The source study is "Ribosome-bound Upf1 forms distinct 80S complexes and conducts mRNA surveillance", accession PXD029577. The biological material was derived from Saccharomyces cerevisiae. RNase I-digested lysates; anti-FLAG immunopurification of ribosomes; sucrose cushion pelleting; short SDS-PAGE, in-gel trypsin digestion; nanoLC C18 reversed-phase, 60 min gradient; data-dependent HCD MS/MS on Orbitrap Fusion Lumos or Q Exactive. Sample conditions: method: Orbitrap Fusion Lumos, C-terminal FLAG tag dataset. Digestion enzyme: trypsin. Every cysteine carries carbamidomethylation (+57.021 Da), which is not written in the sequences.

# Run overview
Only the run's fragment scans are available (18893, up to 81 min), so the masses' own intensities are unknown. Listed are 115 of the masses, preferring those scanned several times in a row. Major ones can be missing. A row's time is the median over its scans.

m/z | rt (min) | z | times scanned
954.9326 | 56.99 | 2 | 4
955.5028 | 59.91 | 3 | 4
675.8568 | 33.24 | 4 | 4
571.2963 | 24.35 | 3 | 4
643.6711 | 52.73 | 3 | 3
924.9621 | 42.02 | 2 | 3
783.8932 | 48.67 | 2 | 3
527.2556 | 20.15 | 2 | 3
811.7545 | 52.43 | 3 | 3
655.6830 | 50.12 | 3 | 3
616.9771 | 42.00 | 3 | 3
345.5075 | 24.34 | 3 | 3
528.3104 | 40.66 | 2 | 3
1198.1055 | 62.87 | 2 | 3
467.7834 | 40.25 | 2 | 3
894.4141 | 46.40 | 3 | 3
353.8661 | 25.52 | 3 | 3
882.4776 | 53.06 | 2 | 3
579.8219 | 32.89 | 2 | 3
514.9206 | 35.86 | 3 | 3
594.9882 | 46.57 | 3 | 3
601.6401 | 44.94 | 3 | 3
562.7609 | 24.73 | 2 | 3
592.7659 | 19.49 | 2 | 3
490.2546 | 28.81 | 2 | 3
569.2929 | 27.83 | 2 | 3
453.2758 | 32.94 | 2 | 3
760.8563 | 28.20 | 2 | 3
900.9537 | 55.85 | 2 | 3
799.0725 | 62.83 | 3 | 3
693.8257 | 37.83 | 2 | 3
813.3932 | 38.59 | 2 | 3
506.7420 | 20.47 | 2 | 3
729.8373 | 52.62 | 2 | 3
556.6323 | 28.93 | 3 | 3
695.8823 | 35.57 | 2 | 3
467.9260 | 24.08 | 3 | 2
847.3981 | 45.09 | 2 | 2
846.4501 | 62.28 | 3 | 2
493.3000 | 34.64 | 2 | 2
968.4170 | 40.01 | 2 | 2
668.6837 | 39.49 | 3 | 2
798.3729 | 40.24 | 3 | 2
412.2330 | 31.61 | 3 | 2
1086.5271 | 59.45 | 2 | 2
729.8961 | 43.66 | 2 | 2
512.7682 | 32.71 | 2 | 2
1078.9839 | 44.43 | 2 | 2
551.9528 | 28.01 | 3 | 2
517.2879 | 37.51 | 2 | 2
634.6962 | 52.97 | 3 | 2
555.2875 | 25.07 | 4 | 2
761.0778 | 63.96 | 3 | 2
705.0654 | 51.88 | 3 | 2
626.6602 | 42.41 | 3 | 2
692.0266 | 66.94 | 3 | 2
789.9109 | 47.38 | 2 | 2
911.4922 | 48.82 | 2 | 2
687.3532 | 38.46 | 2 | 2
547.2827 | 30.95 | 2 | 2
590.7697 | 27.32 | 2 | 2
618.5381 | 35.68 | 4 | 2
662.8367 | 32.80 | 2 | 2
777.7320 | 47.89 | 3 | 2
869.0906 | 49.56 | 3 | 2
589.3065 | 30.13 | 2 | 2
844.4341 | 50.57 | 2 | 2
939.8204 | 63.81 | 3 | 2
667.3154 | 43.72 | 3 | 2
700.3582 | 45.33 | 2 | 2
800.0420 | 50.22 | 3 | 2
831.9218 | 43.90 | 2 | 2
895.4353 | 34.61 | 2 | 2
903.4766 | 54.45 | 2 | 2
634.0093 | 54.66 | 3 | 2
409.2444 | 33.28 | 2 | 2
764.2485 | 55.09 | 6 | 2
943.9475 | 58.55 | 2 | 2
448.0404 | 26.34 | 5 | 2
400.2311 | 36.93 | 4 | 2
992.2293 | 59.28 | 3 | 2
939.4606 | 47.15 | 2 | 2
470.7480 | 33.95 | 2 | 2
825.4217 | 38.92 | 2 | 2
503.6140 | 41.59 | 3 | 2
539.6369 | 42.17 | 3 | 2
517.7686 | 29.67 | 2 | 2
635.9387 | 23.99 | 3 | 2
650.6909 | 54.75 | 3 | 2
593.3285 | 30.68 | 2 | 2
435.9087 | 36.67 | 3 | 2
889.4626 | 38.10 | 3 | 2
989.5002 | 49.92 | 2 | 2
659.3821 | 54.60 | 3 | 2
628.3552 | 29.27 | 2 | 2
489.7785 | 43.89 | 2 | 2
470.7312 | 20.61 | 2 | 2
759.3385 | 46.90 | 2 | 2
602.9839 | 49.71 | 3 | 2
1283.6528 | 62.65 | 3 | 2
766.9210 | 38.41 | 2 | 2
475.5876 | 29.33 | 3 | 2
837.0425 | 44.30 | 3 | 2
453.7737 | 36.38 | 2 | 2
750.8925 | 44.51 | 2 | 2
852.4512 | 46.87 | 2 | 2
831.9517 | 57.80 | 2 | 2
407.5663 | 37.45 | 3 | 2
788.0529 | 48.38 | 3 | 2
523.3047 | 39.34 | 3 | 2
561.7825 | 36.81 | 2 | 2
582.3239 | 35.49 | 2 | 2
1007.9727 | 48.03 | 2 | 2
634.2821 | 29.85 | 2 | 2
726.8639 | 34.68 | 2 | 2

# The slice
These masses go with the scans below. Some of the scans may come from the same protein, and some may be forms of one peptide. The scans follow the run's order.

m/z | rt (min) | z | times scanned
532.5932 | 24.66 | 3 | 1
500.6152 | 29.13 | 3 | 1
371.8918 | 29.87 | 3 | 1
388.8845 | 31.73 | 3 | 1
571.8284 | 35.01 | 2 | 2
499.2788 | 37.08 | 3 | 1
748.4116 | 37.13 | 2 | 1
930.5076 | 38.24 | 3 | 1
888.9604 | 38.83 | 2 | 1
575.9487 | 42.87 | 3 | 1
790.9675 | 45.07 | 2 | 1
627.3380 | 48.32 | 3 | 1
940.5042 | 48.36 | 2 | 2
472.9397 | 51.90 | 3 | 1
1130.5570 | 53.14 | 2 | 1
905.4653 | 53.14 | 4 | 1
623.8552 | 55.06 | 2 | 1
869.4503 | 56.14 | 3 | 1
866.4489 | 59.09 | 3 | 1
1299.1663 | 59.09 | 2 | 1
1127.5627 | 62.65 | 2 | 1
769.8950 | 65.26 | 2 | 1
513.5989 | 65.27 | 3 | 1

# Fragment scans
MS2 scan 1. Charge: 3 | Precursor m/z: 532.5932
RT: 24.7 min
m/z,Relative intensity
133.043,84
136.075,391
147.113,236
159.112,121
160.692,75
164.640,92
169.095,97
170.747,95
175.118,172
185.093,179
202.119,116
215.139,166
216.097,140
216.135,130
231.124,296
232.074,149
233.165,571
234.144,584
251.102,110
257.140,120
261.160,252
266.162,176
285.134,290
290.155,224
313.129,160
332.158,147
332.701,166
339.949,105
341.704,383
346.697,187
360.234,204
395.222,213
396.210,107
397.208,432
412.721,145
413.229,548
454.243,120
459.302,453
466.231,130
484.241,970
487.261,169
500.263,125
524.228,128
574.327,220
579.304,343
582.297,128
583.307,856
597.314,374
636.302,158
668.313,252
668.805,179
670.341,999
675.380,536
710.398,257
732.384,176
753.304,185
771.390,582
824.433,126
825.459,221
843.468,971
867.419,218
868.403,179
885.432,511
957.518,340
Fragment assignments: 133.043 imm C(cam) | 175.118 y1 | 233.165 a2 | 261.160 b2 | 360.234 y3 | 413.229 y8-H2O²⁺ | 459.302 y4 | 484.241 internal PATDV | 574.327 y5 | 668.313 y12²⁺ | 675.380 y6 | 753.304 b6 | 825.459 y8-H2O | 843.468 y8 | 957.518 y9
Likeliest peptide: IFACM[Oxidation]NPATDVGKR
Conf.: 99%

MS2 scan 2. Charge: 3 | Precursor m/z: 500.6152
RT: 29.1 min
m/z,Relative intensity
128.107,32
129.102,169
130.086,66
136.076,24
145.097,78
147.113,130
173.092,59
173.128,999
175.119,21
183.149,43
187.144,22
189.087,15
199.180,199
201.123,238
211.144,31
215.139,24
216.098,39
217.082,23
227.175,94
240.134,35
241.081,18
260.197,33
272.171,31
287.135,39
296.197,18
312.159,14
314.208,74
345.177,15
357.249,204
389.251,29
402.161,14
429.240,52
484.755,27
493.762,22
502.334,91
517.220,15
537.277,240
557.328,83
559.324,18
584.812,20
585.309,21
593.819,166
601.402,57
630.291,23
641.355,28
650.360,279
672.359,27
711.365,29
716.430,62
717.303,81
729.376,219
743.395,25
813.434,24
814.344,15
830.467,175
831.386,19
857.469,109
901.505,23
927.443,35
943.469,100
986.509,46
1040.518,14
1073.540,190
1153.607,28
Fragment assignments: 129.102 y1-H2O | 130.086 y1-NH3 | 147.113 y1 | 173.128 a2 | 183.149 internal PI-CO | 189.087 internal SE-CO | 199.180 internal IL-CO | 201.123 b2 | 211.144 internal PI | 217.082 internal SE | 227.175 internal IL | 260.197 y2 | 296.197 b3-H2O | 314.208 b3 | 345.177 internal SEK | 357.249 y3 | 429.240 y8²⁺ | 484.755 y9-H2O²⁺ | 493.762 y9²⁺ | 537.277 y10²⁺ | 557.328 y5 | 584.812 y11-H2O²⁺ | 585.309 y11-NH3²⁺ | 593.819 y11²⁺ | 641.355 y12-H2O²⁺ | 650.360 y12²⁺ | 672.359 y6 | 711.365 y7-H2O | 729.376 y7 | 857.469 y8 | 986.509 y9 | 1073.540 y10
Likeliest peptide: SILLSEKGDAEPIK
Conf.: 99%

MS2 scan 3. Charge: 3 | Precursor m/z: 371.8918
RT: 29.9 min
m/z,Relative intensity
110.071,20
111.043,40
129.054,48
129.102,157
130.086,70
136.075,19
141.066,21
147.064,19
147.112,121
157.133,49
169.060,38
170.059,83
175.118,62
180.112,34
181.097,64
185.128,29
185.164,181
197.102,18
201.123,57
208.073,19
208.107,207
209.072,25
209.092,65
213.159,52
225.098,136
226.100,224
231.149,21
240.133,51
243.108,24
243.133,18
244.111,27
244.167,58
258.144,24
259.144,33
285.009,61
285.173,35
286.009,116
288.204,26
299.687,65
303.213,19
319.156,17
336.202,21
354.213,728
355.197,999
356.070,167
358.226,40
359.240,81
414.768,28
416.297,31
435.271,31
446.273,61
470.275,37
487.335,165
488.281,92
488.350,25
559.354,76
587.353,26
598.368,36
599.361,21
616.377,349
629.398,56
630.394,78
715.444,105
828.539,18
Fragment assignments: 129.102 y1-H2O | 130.086 y1-NH3 | 147.112 y1 | 169.060 b2-H2O | 258.144 a3 | 299.687 y5-H2O²⁺ | 303.213 y2 | 358.226 y6²⁺ | 414.768 y7²⁺ | 416.297 y3 | 487.335 y4 | 598.368 y5-H2O | 616.377 y5 | 715.444 y6
Likeliest peptide: EGVLVEALRK
Conf.: 99%

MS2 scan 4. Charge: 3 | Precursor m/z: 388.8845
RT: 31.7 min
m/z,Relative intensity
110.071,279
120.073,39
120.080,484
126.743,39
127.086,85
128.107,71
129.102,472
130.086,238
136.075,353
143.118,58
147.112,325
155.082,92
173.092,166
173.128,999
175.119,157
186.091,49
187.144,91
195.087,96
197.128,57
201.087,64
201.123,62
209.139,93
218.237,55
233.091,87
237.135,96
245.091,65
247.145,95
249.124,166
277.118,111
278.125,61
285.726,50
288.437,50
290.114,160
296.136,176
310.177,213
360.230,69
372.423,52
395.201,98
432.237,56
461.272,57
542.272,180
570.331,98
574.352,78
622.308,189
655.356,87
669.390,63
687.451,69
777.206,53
Fragment assignments: 110.071 imm H | 120.080 imm F | 129.102 y1-H2O | 130.086 y1-NH3 | 136.075 imm Y | 147.112 y1 | 173.128 a2 | 195.087 internal GH | 201.123 b2 | 209.139 internal HV-CO | 237.135 internal HV | 247.145 internal VF | 278.125 internal TGH-H2O | 296.136 internal TGH | 310.177 y2 | 360.230 internal VFL | 395.201 internal TGHV | 432.237 y7²⁺ | 570.331 y4 | 669.390 y5
Likeliest peptide: SITGHVFLYK
Conf.: 99%

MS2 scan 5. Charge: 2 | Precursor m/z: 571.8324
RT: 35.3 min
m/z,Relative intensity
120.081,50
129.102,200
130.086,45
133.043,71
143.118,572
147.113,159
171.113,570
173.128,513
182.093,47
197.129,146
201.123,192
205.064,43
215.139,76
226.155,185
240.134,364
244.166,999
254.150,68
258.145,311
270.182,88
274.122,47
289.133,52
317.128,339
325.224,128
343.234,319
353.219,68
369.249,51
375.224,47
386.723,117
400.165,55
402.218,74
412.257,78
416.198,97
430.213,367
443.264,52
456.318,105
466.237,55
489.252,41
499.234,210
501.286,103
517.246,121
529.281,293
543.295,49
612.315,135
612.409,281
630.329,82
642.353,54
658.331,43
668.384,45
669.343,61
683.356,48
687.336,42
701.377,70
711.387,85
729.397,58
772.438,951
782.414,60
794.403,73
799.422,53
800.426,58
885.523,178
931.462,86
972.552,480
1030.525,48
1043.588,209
Fragment assignments: 129.102 y1-H2O | 130.086 y1-NH3 | 133.043 imm C(cam) | 143.118 a2 | 147.113 y1 | 171.113 b2 | 173.128 internal SI-CO | 197.129 internal VP | 201.123 internal SI | 226.155 y2-H2O | 240.134 b3-H2O | 244.166 y2 | 258.145 b3 | 270.182 internal GVI | 274.122 internal IC | 317.128 internal CGV | 325.224 y3-H2O | 343.234 y3 | 353.219 b4-H2O | 369.249 internal GVIV | 386.723 y7²⁺ | 430.213 internal ICGV | 443.264 y8²⁺ | 456.318 y4 | 612.409 y6 | 669.343 b7-H2O | 772.438 y7 | 800.426 b8 | 885.523 y8 | 972.552 y9 | 1043.588 y10
Likeliest peptide: VASICGVIVPK
Conf.: 99%

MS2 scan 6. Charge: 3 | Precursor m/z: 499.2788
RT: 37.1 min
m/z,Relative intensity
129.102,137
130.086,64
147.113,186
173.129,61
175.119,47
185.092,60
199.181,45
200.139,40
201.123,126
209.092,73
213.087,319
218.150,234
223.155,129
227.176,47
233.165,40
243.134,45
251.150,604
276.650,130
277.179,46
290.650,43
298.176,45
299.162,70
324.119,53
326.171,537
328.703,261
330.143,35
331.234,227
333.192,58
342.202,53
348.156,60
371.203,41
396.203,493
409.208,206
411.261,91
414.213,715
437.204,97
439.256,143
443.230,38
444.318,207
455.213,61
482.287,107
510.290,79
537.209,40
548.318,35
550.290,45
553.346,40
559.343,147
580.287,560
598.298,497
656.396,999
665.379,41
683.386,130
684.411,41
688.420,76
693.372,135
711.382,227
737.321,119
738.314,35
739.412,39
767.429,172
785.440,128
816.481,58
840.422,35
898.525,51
Fragment assignments: 129.102 y1-H2O | 130.086 y1-NH3 | 147.113 y1 | 185.092 internal PS | 199.181 internal II-CO | 200.139 y2-H2O | 201.123 y2-NH3 | 213.087 internal PD | 218.150 y2 | 223.155 a2 | 227.176 internal II | 243.134 internal IE | 251.150 b2 | 290.650 b5-H2O²⁺ | 298.176 internal PSI | 326.171 internal PDI | 328.703 y6²⁺ | 330.143 internal YPS-H2O | 331.234 y3 | 342.202 internal DII | 348.156 internal YPS | 396.203 b3-H2O | 414.213 b3 | 439.256 internal PDII | 444.318 y4 | 455.213 internal IEPD | 510.290 internal PDIIA | 559.343 y5 | 580.287 b5-H2O | 598.298 b5 | 656.396 y6 | 683.386 a6 | 693.372 b6-H2O | 711.382 b6 | 767.429 y7-H2O | 785.440 y7 | 840.422 b7 | 898.525 y8
Likeliest peptide: HLYPSIEPDIIAK
Conf.: 99%

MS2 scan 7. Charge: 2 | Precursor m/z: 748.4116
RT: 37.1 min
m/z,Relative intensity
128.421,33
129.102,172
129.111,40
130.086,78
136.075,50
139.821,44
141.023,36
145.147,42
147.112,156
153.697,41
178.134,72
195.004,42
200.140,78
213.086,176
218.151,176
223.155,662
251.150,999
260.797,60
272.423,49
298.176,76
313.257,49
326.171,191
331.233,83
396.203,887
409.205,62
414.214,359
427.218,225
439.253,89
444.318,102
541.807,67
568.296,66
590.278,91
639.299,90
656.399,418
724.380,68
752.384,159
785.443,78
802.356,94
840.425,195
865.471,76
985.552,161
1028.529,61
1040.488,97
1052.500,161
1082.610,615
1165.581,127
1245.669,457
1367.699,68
The same neutral mass as scan 6, at another charge and at about the same time. Shared peaks include scan 6's b3, b7, y1, y2, y3, y4, y6 and y7.
Fragment assignments: 129.102 y1-H2O | 130.086 y1-NH3 | 136.075 imm Y | 147.112 y1 | 200.140 y2-H2O | 213.086 internal PD | 218.151 y2 | 223.155 a2 | 251.150 b2 | 298.176 internal PSI | 326.171 internal PDI | 331.233 y3 | 396.203 b3-H2O | 414.214 b3 | 427.218 internal PSIE | 439.253 internal PDII | 444.318 y4 | 541.807 y10²⁺ | 639.299 internal PSIEPD | 656.399 y6 | 785.443 y7 | 840.425 b7 | 985.552 y9 | 1052.500 b9 | 1082.610 y10 | 1165.581 b10 | 1245.669 y11
Likeliest peptide: HLYPSIEPDIIAK
Conf.: 99%

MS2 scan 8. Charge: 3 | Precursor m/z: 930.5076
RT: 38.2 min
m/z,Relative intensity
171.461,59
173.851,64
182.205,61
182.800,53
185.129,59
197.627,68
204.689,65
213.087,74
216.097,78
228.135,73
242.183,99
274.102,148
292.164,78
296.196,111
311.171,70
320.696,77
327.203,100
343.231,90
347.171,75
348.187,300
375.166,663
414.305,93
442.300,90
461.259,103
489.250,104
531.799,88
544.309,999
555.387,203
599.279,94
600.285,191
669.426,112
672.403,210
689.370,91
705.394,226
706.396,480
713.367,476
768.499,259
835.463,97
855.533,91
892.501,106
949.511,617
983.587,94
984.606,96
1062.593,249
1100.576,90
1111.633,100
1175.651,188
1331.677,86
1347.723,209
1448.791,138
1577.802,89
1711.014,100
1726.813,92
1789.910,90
Fragment assignments: 216.097 internal SQ | 228.135 internal IN | 242.183 b2 | 274.102 internal TGD | 292.164 internal YK | 311.171 internal PVN | 327.203 internal VIN | 343.231 b3 | 348.187 y3 | 414.305 a4 | 442.300 b4 | 531.799 y10²⁺ | 544.309 y5 | 555.387 b5 | 669.426 b6 | 672.403 y6 | 768.499 b7 | 835.463 y7 | 855.533 b8 | 892.501 y8 | 949.511 y9 | 983.587 b9 | 1062.593 y10 | 1111.633 b10 | 1347.723 y13 | 1448.791 y14 | 1577.802 y15 | 1789.910 y17-NH3
Likeliest peptide: KLTVINVSQQTETGDLLGGYKPVNSK
Conf.: 99%

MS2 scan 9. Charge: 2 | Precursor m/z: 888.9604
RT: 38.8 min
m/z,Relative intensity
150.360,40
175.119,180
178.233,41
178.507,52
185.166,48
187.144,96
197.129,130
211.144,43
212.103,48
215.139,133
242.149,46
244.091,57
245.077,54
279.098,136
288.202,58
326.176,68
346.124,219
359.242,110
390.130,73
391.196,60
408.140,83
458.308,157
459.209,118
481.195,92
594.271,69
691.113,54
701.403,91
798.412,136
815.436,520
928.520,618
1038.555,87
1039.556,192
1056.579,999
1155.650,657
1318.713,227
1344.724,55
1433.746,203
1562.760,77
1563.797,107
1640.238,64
Fragment assignments: 175.119 y1 | 187.144 a2 | 197.129 b2-H2O | 215.139 b2 | 242.149 internal QI | 244.091 internal NE | 245.077 internal ED | 279.098 internal DY | 288.202 y2 | 346.124 internal TED | 359.242 y3 | 390.130 internal EDY-H2O | 391.196 internal YVQ | 408.140 internal EDY | 458.308 y4 | 459.209 b4 | 798.412 y7-NH3 | 815.436 y7 | 928.520 y8 | 1039.556 y9-NH3 | 1056.579 y9 | 1155.650 y10 | 1318.713 y11 | 1433.746 y12
Likeliest peptide: LTEDYVQINNEVALR
Conf.: 99%

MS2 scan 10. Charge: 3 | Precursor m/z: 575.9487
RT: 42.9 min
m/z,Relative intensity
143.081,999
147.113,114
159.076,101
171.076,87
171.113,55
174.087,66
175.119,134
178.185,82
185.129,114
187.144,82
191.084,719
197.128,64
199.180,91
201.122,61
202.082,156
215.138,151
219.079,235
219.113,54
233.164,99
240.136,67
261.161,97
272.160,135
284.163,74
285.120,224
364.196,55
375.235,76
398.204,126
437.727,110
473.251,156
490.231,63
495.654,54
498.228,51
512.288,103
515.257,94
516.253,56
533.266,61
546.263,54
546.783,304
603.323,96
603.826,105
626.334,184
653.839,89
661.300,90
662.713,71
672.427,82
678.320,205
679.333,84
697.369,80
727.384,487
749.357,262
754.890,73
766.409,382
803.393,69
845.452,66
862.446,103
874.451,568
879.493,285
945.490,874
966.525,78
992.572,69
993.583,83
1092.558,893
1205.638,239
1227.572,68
Fragment assignments: 174.087 internal NS-CO | 175.119 y1 | 187.144 internal TL-CO | 191.084 a2 | 197.128 internal TL-H2O | 201.122 internal SL | 202.082 internal NS | 215.138 internal TL | 219.079 b2 | 219.113 internal FA | 233.164 internal LF-CO | 261.161 internal LF | 364.196 y6²⁺ | 375.235 y3 | 437.727 y7²⁺ | 473.251 y8²⁺ | 512.288 y4 | 546.783 y9²⁺ | 603.323 y10²⁺ | 603.826 y10²⁺+i | 626.334 y5 | 653.839 y11²⁺ | 697.369 y12²⁺ | 727.384 y6 | 874.451 y7 | 945.490 y8 | 1092.558 y9 | 1205.638 y10
Likeliest peptide: SMNSTLFAFTNHSLR
Conf.: 99%

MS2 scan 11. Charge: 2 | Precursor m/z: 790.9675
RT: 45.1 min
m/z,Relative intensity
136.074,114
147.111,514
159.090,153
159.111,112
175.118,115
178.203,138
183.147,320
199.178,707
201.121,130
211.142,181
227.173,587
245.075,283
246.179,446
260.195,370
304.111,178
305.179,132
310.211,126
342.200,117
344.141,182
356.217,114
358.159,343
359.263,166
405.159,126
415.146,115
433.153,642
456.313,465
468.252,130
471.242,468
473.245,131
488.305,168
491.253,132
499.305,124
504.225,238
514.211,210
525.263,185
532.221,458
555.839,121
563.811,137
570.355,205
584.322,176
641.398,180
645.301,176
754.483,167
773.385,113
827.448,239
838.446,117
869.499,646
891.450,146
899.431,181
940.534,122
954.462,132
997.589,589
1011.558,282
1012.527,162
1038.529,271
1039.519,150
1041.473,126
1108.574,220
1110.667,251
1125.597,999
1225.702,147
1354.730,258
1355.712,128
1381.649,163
Fragment assignments: 147.111 y1 | 183.147 internal PI-CO | 199.178 a2 | 211.142 internal PI | 227.173 b2 | 245.075 internal ED | 246.179 y2 | 310.211 internal PIV | 356.217 b3 | 358.159 internal LED | 359.263 y3 | 456.313 y4 | 471.242 b4 | 499.305 y9²⁺ | 555.839 y10²⁺ | 570.355 y5 | 584.322 b5 | 641.398 y6 | 754.483 y7 | 827.448 b7 | 869.499 y8 | 940.534 b8 | 997.589 y9 | 1011.558 b9 | 1108.574 b10-NH3 | 1110.667 y10 | 1125.597 b10 | 1225.702 y11 | 1354.730 y12
Likeliest peptide: LLEDLKDLANPIVK
Conf.: 99%

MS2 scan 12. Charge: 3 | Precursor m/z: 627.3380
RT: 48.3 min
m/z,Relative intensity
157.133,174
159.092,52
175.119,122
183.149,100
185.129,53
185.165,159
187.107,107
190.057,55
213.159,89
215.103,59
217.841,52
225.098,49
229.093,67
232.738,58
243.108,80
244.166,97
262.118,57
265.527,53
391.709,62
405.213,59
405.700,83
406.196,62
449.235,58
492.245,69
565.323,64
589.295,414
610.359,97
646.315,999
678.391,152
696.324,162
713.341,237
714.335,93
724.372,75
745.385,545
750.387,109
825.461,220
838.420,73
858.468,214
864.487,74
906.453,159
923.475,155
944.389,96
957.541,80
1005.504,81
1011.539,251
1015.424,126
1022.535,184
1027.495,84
Fragment assignments: 157.133 a2 | 159.092 imm W | 185.129 b2 | 185.165 internal LV-CO | 187.107 y2-NH3 | 213.159 internal LV | 229.093 internal NN | 405.213 y4 | 492.245 y5 | 589.295 y6 | 646.315 y7 | 713.341 b6 | 745.385 y8 | 858.468 y9 | 906.453 b8-NH3 | 923.475 b8 | 957.541 y10 | 1005.504 b9-NH3 | 1022.535 b9
Likeliest peptide: AINNNWPLVLVGPSNSGK
Conf.: 99%

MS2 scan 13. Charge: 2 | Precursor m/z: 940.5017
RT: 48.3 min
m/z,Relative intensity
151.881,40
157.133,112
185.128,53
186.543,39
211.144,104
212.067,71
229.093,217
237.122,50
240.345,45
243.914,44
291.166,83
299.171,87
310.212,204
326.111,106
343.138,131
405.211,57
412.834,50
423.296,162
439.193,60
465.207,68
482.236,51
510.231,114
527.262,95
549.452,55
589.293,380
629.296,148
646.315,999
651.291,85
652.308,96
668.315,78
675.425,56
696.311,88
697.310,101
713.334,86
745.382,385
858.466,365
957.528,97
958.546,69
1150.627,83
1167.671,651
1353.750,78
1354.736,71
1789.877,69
The same neutral mass as scan 12, at another charge and at about the same time. Shared peaks include scan 12's b2, b6, y4, y6, y7, y8, y9 and y10.
Fragment assignments: 157.133 a2 | 185.128 b2 | 211.144 internal PL | 229.093 internal NN | 291.166 y3 | 299.171 b3 | 310.212 internal PLV | 343.138 internal NNN | 405.211 y4 | 423.296 internal PLVL | 510.231 b5-NH3 | 589.293 y6 | 646.315 y7 | 696.311 b6-NH3 | 713.334 b6 | 745.382 y8 | 858.466 y9 | 957.528 y10 | 1167.671 y12 | 1353.750 y13
Likeliest peptide: AINNNWPLVLVGPSNSGK
Conf.: 99%

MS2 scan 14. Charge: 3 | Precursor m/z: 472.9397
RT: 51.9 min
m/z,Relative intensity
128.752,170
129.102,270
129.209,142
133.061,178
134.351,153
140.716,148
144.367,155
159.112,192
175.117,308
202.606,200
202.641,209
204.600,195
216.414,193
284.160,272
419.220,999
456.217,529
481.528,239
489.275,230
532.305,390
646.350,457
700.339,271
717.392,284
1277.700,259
Fragment assignments: 129.102 y1-H2O | 284.160 b3-H2O | 419.220 y4 | 532.305 y5 | 646.350 y6 | 717.392 y7
Likeliest peptide: TSLITALANITGNK
Conf.: 90%

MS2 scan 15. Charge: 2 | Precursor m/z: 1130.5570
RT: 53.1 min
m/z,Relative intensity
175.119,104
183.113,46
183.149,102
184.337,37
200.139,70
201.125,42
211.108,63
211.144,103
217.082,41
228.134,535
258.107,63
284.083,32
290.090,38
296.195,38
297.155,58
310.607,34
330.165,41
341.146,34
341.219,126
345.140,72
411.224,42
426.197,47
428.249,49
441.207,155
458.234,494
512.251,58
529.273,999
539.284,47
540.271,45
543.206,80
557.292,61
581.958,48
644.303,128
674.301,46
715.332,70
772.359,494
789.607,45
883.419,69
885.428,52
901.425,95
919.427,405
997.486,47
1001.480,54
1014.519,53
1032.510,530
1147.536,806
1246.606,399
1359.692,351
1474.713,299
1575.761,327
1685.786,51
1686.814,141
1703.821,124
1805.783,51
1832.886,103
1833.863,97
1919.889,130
Fragment assignments: 175.119 y1 | 183.113 internal LS-H2O | 200.139 a2 | 201.125 internal LS | 211.108 b2-NH3 | 217.082 internal SE | 228.134 b2 | 258.107 internal EQ | 330.165 internal LSE | 341.146 internal DAPG | 341.219 b3 | 345.140 internal SEQ | 411.224 b4-NH3 | 428.249 b4 | 441.207 y4-NH3 | 458.234 y4 | 512.251 y5-NH3 | 529.273 y5 | 539.284 b5-H2O | 540.271 b5-NH3 | 557.292 b5 | 644.303 y6 | 715.332 y7 | 772.359 y8 | 883.419 b8-H2O | 901.425 b8 | 919.427 y9 | 997.486 b9-NH3 | 1014.519 b9 | 1032.510 y10 | 1147.536 y11 | 1246.606 y12 | 1359.692 y13 | 1474.713 y14 | 1575.761 y15 | 1686.814 y16-NH3 | 1703.821 y16 | 1832.886 y17 | 1919.889 y18
Likeliest peptide: INLSEQTDLVDLFGADAPGER
Conf.: 99%

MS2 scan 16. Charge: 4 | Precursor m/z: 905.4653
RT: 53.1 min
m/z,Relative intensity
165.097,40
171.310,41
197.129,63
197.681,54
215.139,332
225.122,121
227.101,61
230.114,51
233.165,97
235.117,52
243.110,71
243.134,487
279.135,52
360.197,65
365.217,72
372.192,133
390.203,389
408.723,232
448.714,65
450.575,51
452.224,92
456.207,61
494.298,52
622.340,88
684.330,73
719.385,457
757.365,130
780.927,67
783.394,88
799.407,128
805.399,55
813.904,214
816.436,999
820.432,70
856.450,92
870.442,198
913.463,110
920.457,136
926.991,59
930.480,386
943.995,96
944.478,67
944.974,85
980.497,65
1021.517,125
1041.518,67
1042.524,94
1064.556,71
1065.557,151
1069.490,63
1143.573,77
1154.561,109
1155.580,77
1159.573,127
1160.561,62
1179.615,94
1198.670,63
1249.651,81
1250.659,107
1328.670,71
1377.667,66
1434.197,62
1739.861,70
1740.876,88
Fragment assignments: 215.139 a2 | 225.122 b2-H2O | 227.101 internal PE | 230.114 internal TQ | 235.117 internal HP | 243.110 internal QN | 243.134 b2 | 360.197 y7²⁺ | 365.217 internal PPGI | 372.192 b3-H2O | 390.203 b3 | 408.723 y8²⁺ | 452.224 y4 | 456.207 internal PETQ | 622.340 y6 | 719.385 y7 | 799.407 y8-NH3 | 816.436 y8 | 913.463 y9-NH3 | 930.480 y9 | 1041.518 y10-NH3 | 1159.573 y11
Likeliest peptide: ELFIPETQEVVHPHPDFLLFATQNPPGIYGGR
Conf.: 90%

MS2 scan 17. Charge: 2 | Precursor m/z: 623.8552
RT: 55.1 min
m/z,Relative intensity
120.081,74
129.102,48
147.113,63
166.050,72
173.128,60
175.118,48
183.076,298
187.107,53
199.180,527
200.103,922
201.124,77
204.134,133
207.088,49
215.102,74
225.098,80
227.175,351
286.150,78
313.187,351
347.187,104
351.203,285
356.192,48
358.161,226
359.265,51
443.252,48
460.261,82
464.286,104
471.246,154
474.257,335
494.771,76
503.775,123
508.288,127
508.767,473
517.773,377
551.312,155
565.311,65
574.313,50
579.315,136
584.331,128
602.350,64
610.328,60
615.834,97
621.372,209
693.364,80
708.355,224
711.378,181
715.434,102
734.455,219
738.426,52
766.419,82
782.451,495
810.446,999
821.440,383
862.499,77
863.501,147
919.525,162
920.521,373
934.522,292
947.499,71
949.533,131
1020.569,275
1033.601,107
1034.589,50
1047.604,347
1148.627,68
Fragment assignments: 120.081 imm F | 129.102 y1-H2O | 147.113 y1 | 183.076 b2-NH3 | 187.107 y2-NH3 | 200.103 b2 | 204.134 y2 | 313.187 b3 | 351.203 y3 | 358.161 internal IED | 464.286 y4 | 471.246 internal LIED | 579.315 y5 | 708.355 y6 | 821.440 y7 | 934.522 y8 | 1047.604 y9
Likeliest peptide: AQLLIEDIFGK
Conf.: 99%

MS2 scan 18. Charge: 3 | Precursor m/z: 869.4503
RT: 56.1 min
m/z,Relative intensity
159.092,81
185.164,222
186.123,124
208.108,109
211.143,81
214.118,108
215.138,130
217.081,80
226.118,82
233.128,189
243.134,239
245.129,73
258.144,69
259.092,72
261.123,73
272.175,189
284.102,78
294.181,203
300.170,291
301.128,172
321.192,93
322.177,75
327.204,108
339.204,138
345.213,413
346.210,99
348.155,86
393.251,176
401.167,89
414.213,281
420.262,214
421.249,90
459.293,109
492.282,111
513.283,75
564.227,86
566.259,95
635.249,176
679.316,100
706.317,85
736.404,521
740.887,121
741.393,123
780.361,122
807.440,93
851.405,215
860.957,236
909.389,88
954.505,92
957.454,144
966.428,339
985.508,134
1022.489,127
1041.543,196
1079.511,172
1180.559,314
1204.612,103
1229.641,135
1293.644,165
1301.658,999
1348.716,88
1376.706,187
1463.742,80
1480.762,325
Fragment assignments: 159.092 imm W | 258.144 y2-NH3 | 272.175 a2 | 300.170 b2 | 346.210 y3 | 414.213 b3 | 459.293 y4 | 513.283 b4 | 740.887 y13²⁺ | 741.393 y13²⁺+i | 1293.644 b11-NH3 | 1463.742 y13-NH3 | 1480.762 y13
Likeliest peptide: IWNVIELEEPSEEDLTHILAQK
Conf.: 90%
Probably co-isolated: QPLVPYSFAPFFPTK [z=2] - 226.118 b2 | 339.204 b3 | 345.213 y3 | 492.282 y4 | 736.404 y6 | 807.440 y7 | 954.505 y8 | 1041.543 y9 | 1204.612 y10 | 1301.658 y11

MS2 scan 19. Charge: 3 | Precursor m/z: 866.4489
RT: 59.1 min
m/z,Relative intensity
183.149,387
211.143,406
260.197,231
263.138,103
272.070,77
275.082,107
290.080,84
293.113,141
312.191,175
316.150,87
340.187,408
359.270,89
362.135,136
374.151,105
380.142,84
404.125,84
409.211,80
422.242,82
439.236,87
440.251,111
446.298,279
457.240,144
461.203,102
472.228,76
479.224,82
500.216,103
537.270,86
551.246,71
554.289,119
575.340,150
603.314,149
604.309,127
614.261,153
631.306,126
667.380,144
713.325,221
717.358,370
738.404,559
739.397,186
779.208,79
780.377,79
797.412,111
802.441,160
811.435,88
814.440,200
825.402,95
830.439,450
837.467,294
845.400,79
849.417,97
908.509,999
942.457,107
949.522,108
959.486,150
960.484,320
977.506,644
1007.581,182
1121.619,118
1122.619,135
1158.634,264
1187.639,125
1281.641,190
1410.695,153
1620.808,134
Fragment assignments: 183.149 internal PI-CO | 211.143 internal PI | 260.197 y2 | 263.138 internal VY | 272.070 internal EC-H2O | 275.082 internal CN | 290.080 internal EC | 293.113 internal YE | 312.191 internal PIT | 316.150 internal ESV | 340.187 internal PLE | 359.270 y3 | 374.151 internal CNV | 404.125 internal ECN | 440.251 internal PITQ | 446.298 y4 | 457.240 b4-H2O | 500.216 internal PLEC | 575.340 y5 | 603.314 b5 | 614.261 internal PLECN | 667.380 internal PITQNL | 713.325 internal PLECNV | 717.358 b6 | 738.404 y6 | 802.441 a7 | 830.439 b7 | 837.467 y7 | 908.509 y8 | 960.484 b8-NH3 | 977.506 b8 | 1007.581 y9 | 1121.619 y10 | 1122.619 y10+i | 1187.639 b10 | 1281.641 y11 | 1410.695 y12
Likeliest peptide: YPITQNLFPLECNVAVYESVLK
Conf.: 99%

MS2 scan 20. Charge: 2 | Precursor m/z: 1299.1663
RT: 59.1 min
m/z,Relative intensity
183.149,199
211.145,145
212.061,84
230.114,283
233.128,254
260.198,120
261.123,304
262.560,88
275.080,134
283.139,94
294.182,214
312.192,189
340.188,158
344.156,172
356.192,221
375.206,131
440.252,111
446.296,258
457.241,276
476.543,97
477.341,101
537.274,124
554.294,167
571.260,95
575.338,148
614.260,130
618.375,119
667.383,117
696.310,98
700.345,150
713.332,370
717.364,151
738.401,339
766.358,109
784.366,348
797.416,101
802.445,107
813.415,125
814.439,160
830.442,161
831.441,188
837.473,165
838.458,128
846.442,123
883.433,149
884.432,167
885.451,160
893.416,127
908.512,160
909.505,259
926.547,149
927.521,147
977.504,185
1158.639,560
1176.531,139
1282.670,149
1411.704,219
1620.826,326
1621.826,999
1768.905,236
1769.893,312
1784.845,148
Same neutral mass as scan 19, in a different charge state and at about the same time. Recurring here: scan 19's b7, b8, y2, y4, y5, y6, y7 and y8.
Fragment assignments: 233.128 a2 | 260.198 y2 | 261.123 b2 | 294.182 internal PIT-H2O | 312.192 internal PIT | 340.188 internal PLE | 344.156 internal TQN | 356.192 b3-H2O | 440.252 internal PITQ | 446.296 y4 | 457.241 b4-H2O | 554.294 internal PITQN | 575.338 y5 | 614.260 internal PLECN | 713.332 internal PLECNV | 717.364 b6 | 738.401 y6 | 802.445 a7 | 813.415 b7-NH3 | 830.442 b7 | 837.473 y7 | 908.512 y8 | 977.504 b8 | 1620.826 y14
Likeliest peptide: YPITQNLFPLECNVAVYESVLK
Conf.: 90%

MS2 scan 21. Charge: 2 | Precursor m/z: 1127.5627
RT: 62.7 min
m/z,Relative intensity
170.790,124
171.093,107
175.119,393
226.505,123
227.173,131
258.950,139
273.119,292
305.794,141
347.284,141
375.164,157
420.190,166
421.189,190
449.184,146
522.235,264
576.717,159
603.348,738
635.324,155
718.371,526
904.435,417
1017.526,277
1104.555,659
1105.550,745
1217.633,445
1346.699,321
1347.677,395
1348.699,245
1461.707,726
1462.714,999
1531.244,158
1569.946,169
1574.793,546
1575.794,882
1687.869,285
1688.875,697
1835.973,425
Fragment assignments: 175.119 y1 | 273.119 b3 | 420.190 b4 | 603.348 y5 | 718.371 y6 | 904.435 y8 | 1017.526 y9 | 1104.555 y10 | 1105.550 y10+i | 1217.633 y11 | 1346.699 y12 | 1461.707 y13 | 1462.714 y13+i | 1574.793 y14 | 1575.794 y14+i | 1687.869 y15
Likeliest peptide: TGNFFLLDEISLADDSVLER
Conf.: 99%

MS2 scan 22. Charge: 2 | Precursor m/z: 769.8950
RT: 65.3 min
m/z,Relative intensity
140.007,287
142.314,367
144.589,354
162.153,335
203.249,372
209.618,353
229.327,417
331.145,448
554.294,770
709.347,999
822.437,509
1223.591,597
Fragment assignments: 709.347 y6 | 822.437 y7 | 1223.591 y10
Likeliest peptide: TTICQLLAQFMGR
Conf.: 90%

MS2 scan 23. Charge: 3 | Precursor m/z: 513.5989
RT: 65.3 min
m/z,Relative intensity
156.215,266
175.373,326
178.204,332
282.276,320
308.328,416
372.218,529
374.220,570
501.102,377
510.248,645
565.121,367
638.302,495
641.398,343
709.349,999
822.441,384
Fragment assignments: 510.248 y4 | 638.302 y5 | 709.349 y6 | 822.441 y7
Likeliest peptide: TTICQLLAQFMGR
Conf.: 90%

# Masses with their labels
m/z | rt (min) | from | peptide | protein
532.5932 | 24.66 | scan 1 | IFACM[Oxidation]NPATDVGKR | MDN1
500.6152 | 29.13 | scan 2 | SILLSEKGDAEPIK | MDN1
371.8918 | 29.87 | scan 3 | EGVLVEALRK | MDN1
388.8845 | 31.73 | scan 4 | SITGHVFLYK | MDN1
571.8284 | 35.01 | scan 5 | VASICGVIVPK | MDN1
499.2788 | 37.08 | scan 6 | HLYPSIEPDIIAK | MDN1
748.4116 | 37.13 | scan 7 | HLYPSIEPDIIAK | MDN1
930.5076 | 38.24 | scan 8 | KLTVINVSQQTETGDLLGGYKPVNSK | MDN1
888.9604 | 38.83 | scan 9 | LTEDYVQINNEVALR | MDN1
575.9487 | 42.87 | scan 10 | SMNSTLFAFTNHSLR | MDN1
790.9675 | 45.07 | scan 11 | LLEDLKDLANPIVK | MDN1
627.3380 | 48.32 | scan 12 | AINNNWPLVLVGPSNSGK | MDN1
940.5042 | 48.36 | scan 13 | AINNNWPLVLVGPSNSGK | MDN1
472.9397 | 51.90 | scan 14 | TSLITALANITGNK | MDN1
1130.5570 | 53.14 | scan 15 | INLSEQTDLVDLFGADAPGER | MDN1
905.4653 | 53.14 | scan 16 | ELFIPETQEVVHPHPDFLLFATQNPPGIYGGR | MDN1
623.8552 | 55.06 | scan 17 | AQLLIEDIFGK | MDN1
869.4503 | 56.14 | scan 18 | IWNVIELEEPSEEDLTHILAQK | MDN1
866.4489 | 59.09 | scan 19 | YPITQNLFPLECNVAVYESVLK | MDN1
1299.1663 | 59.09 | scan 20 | YPITQNLFPLECNVAVYESVLK | MDN1
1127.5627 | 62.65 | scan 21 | TGNFFLLDEISLADDSVLER | MDN1
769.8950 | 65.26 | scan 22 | TTICQLLAQFMGR | MDN1
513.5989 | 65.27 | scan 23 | TTICQLLAQFMGR | MDN1

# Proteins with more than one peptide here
- Scans 1, 2, 3, 4, 5, 6, 7, 8, 9, 10, 11, 12, 13, 14, 15, 16, 17, 18, 19, 20, 21, 22 and 23: 19 peptides of Midasin (MDN1, Q12019). These scans cover residues 57-66, 264-274, 452-473, 620-634, 673-698, 853-866, 873-886, 1134-1143, 1172-1203, 1375-1387, 1485-1504, 1580-1593, 1754-1767, 1771-1791, 1898-1910, 1981-1991, 2001-2015 and 2021-2060 of its 4910 residues.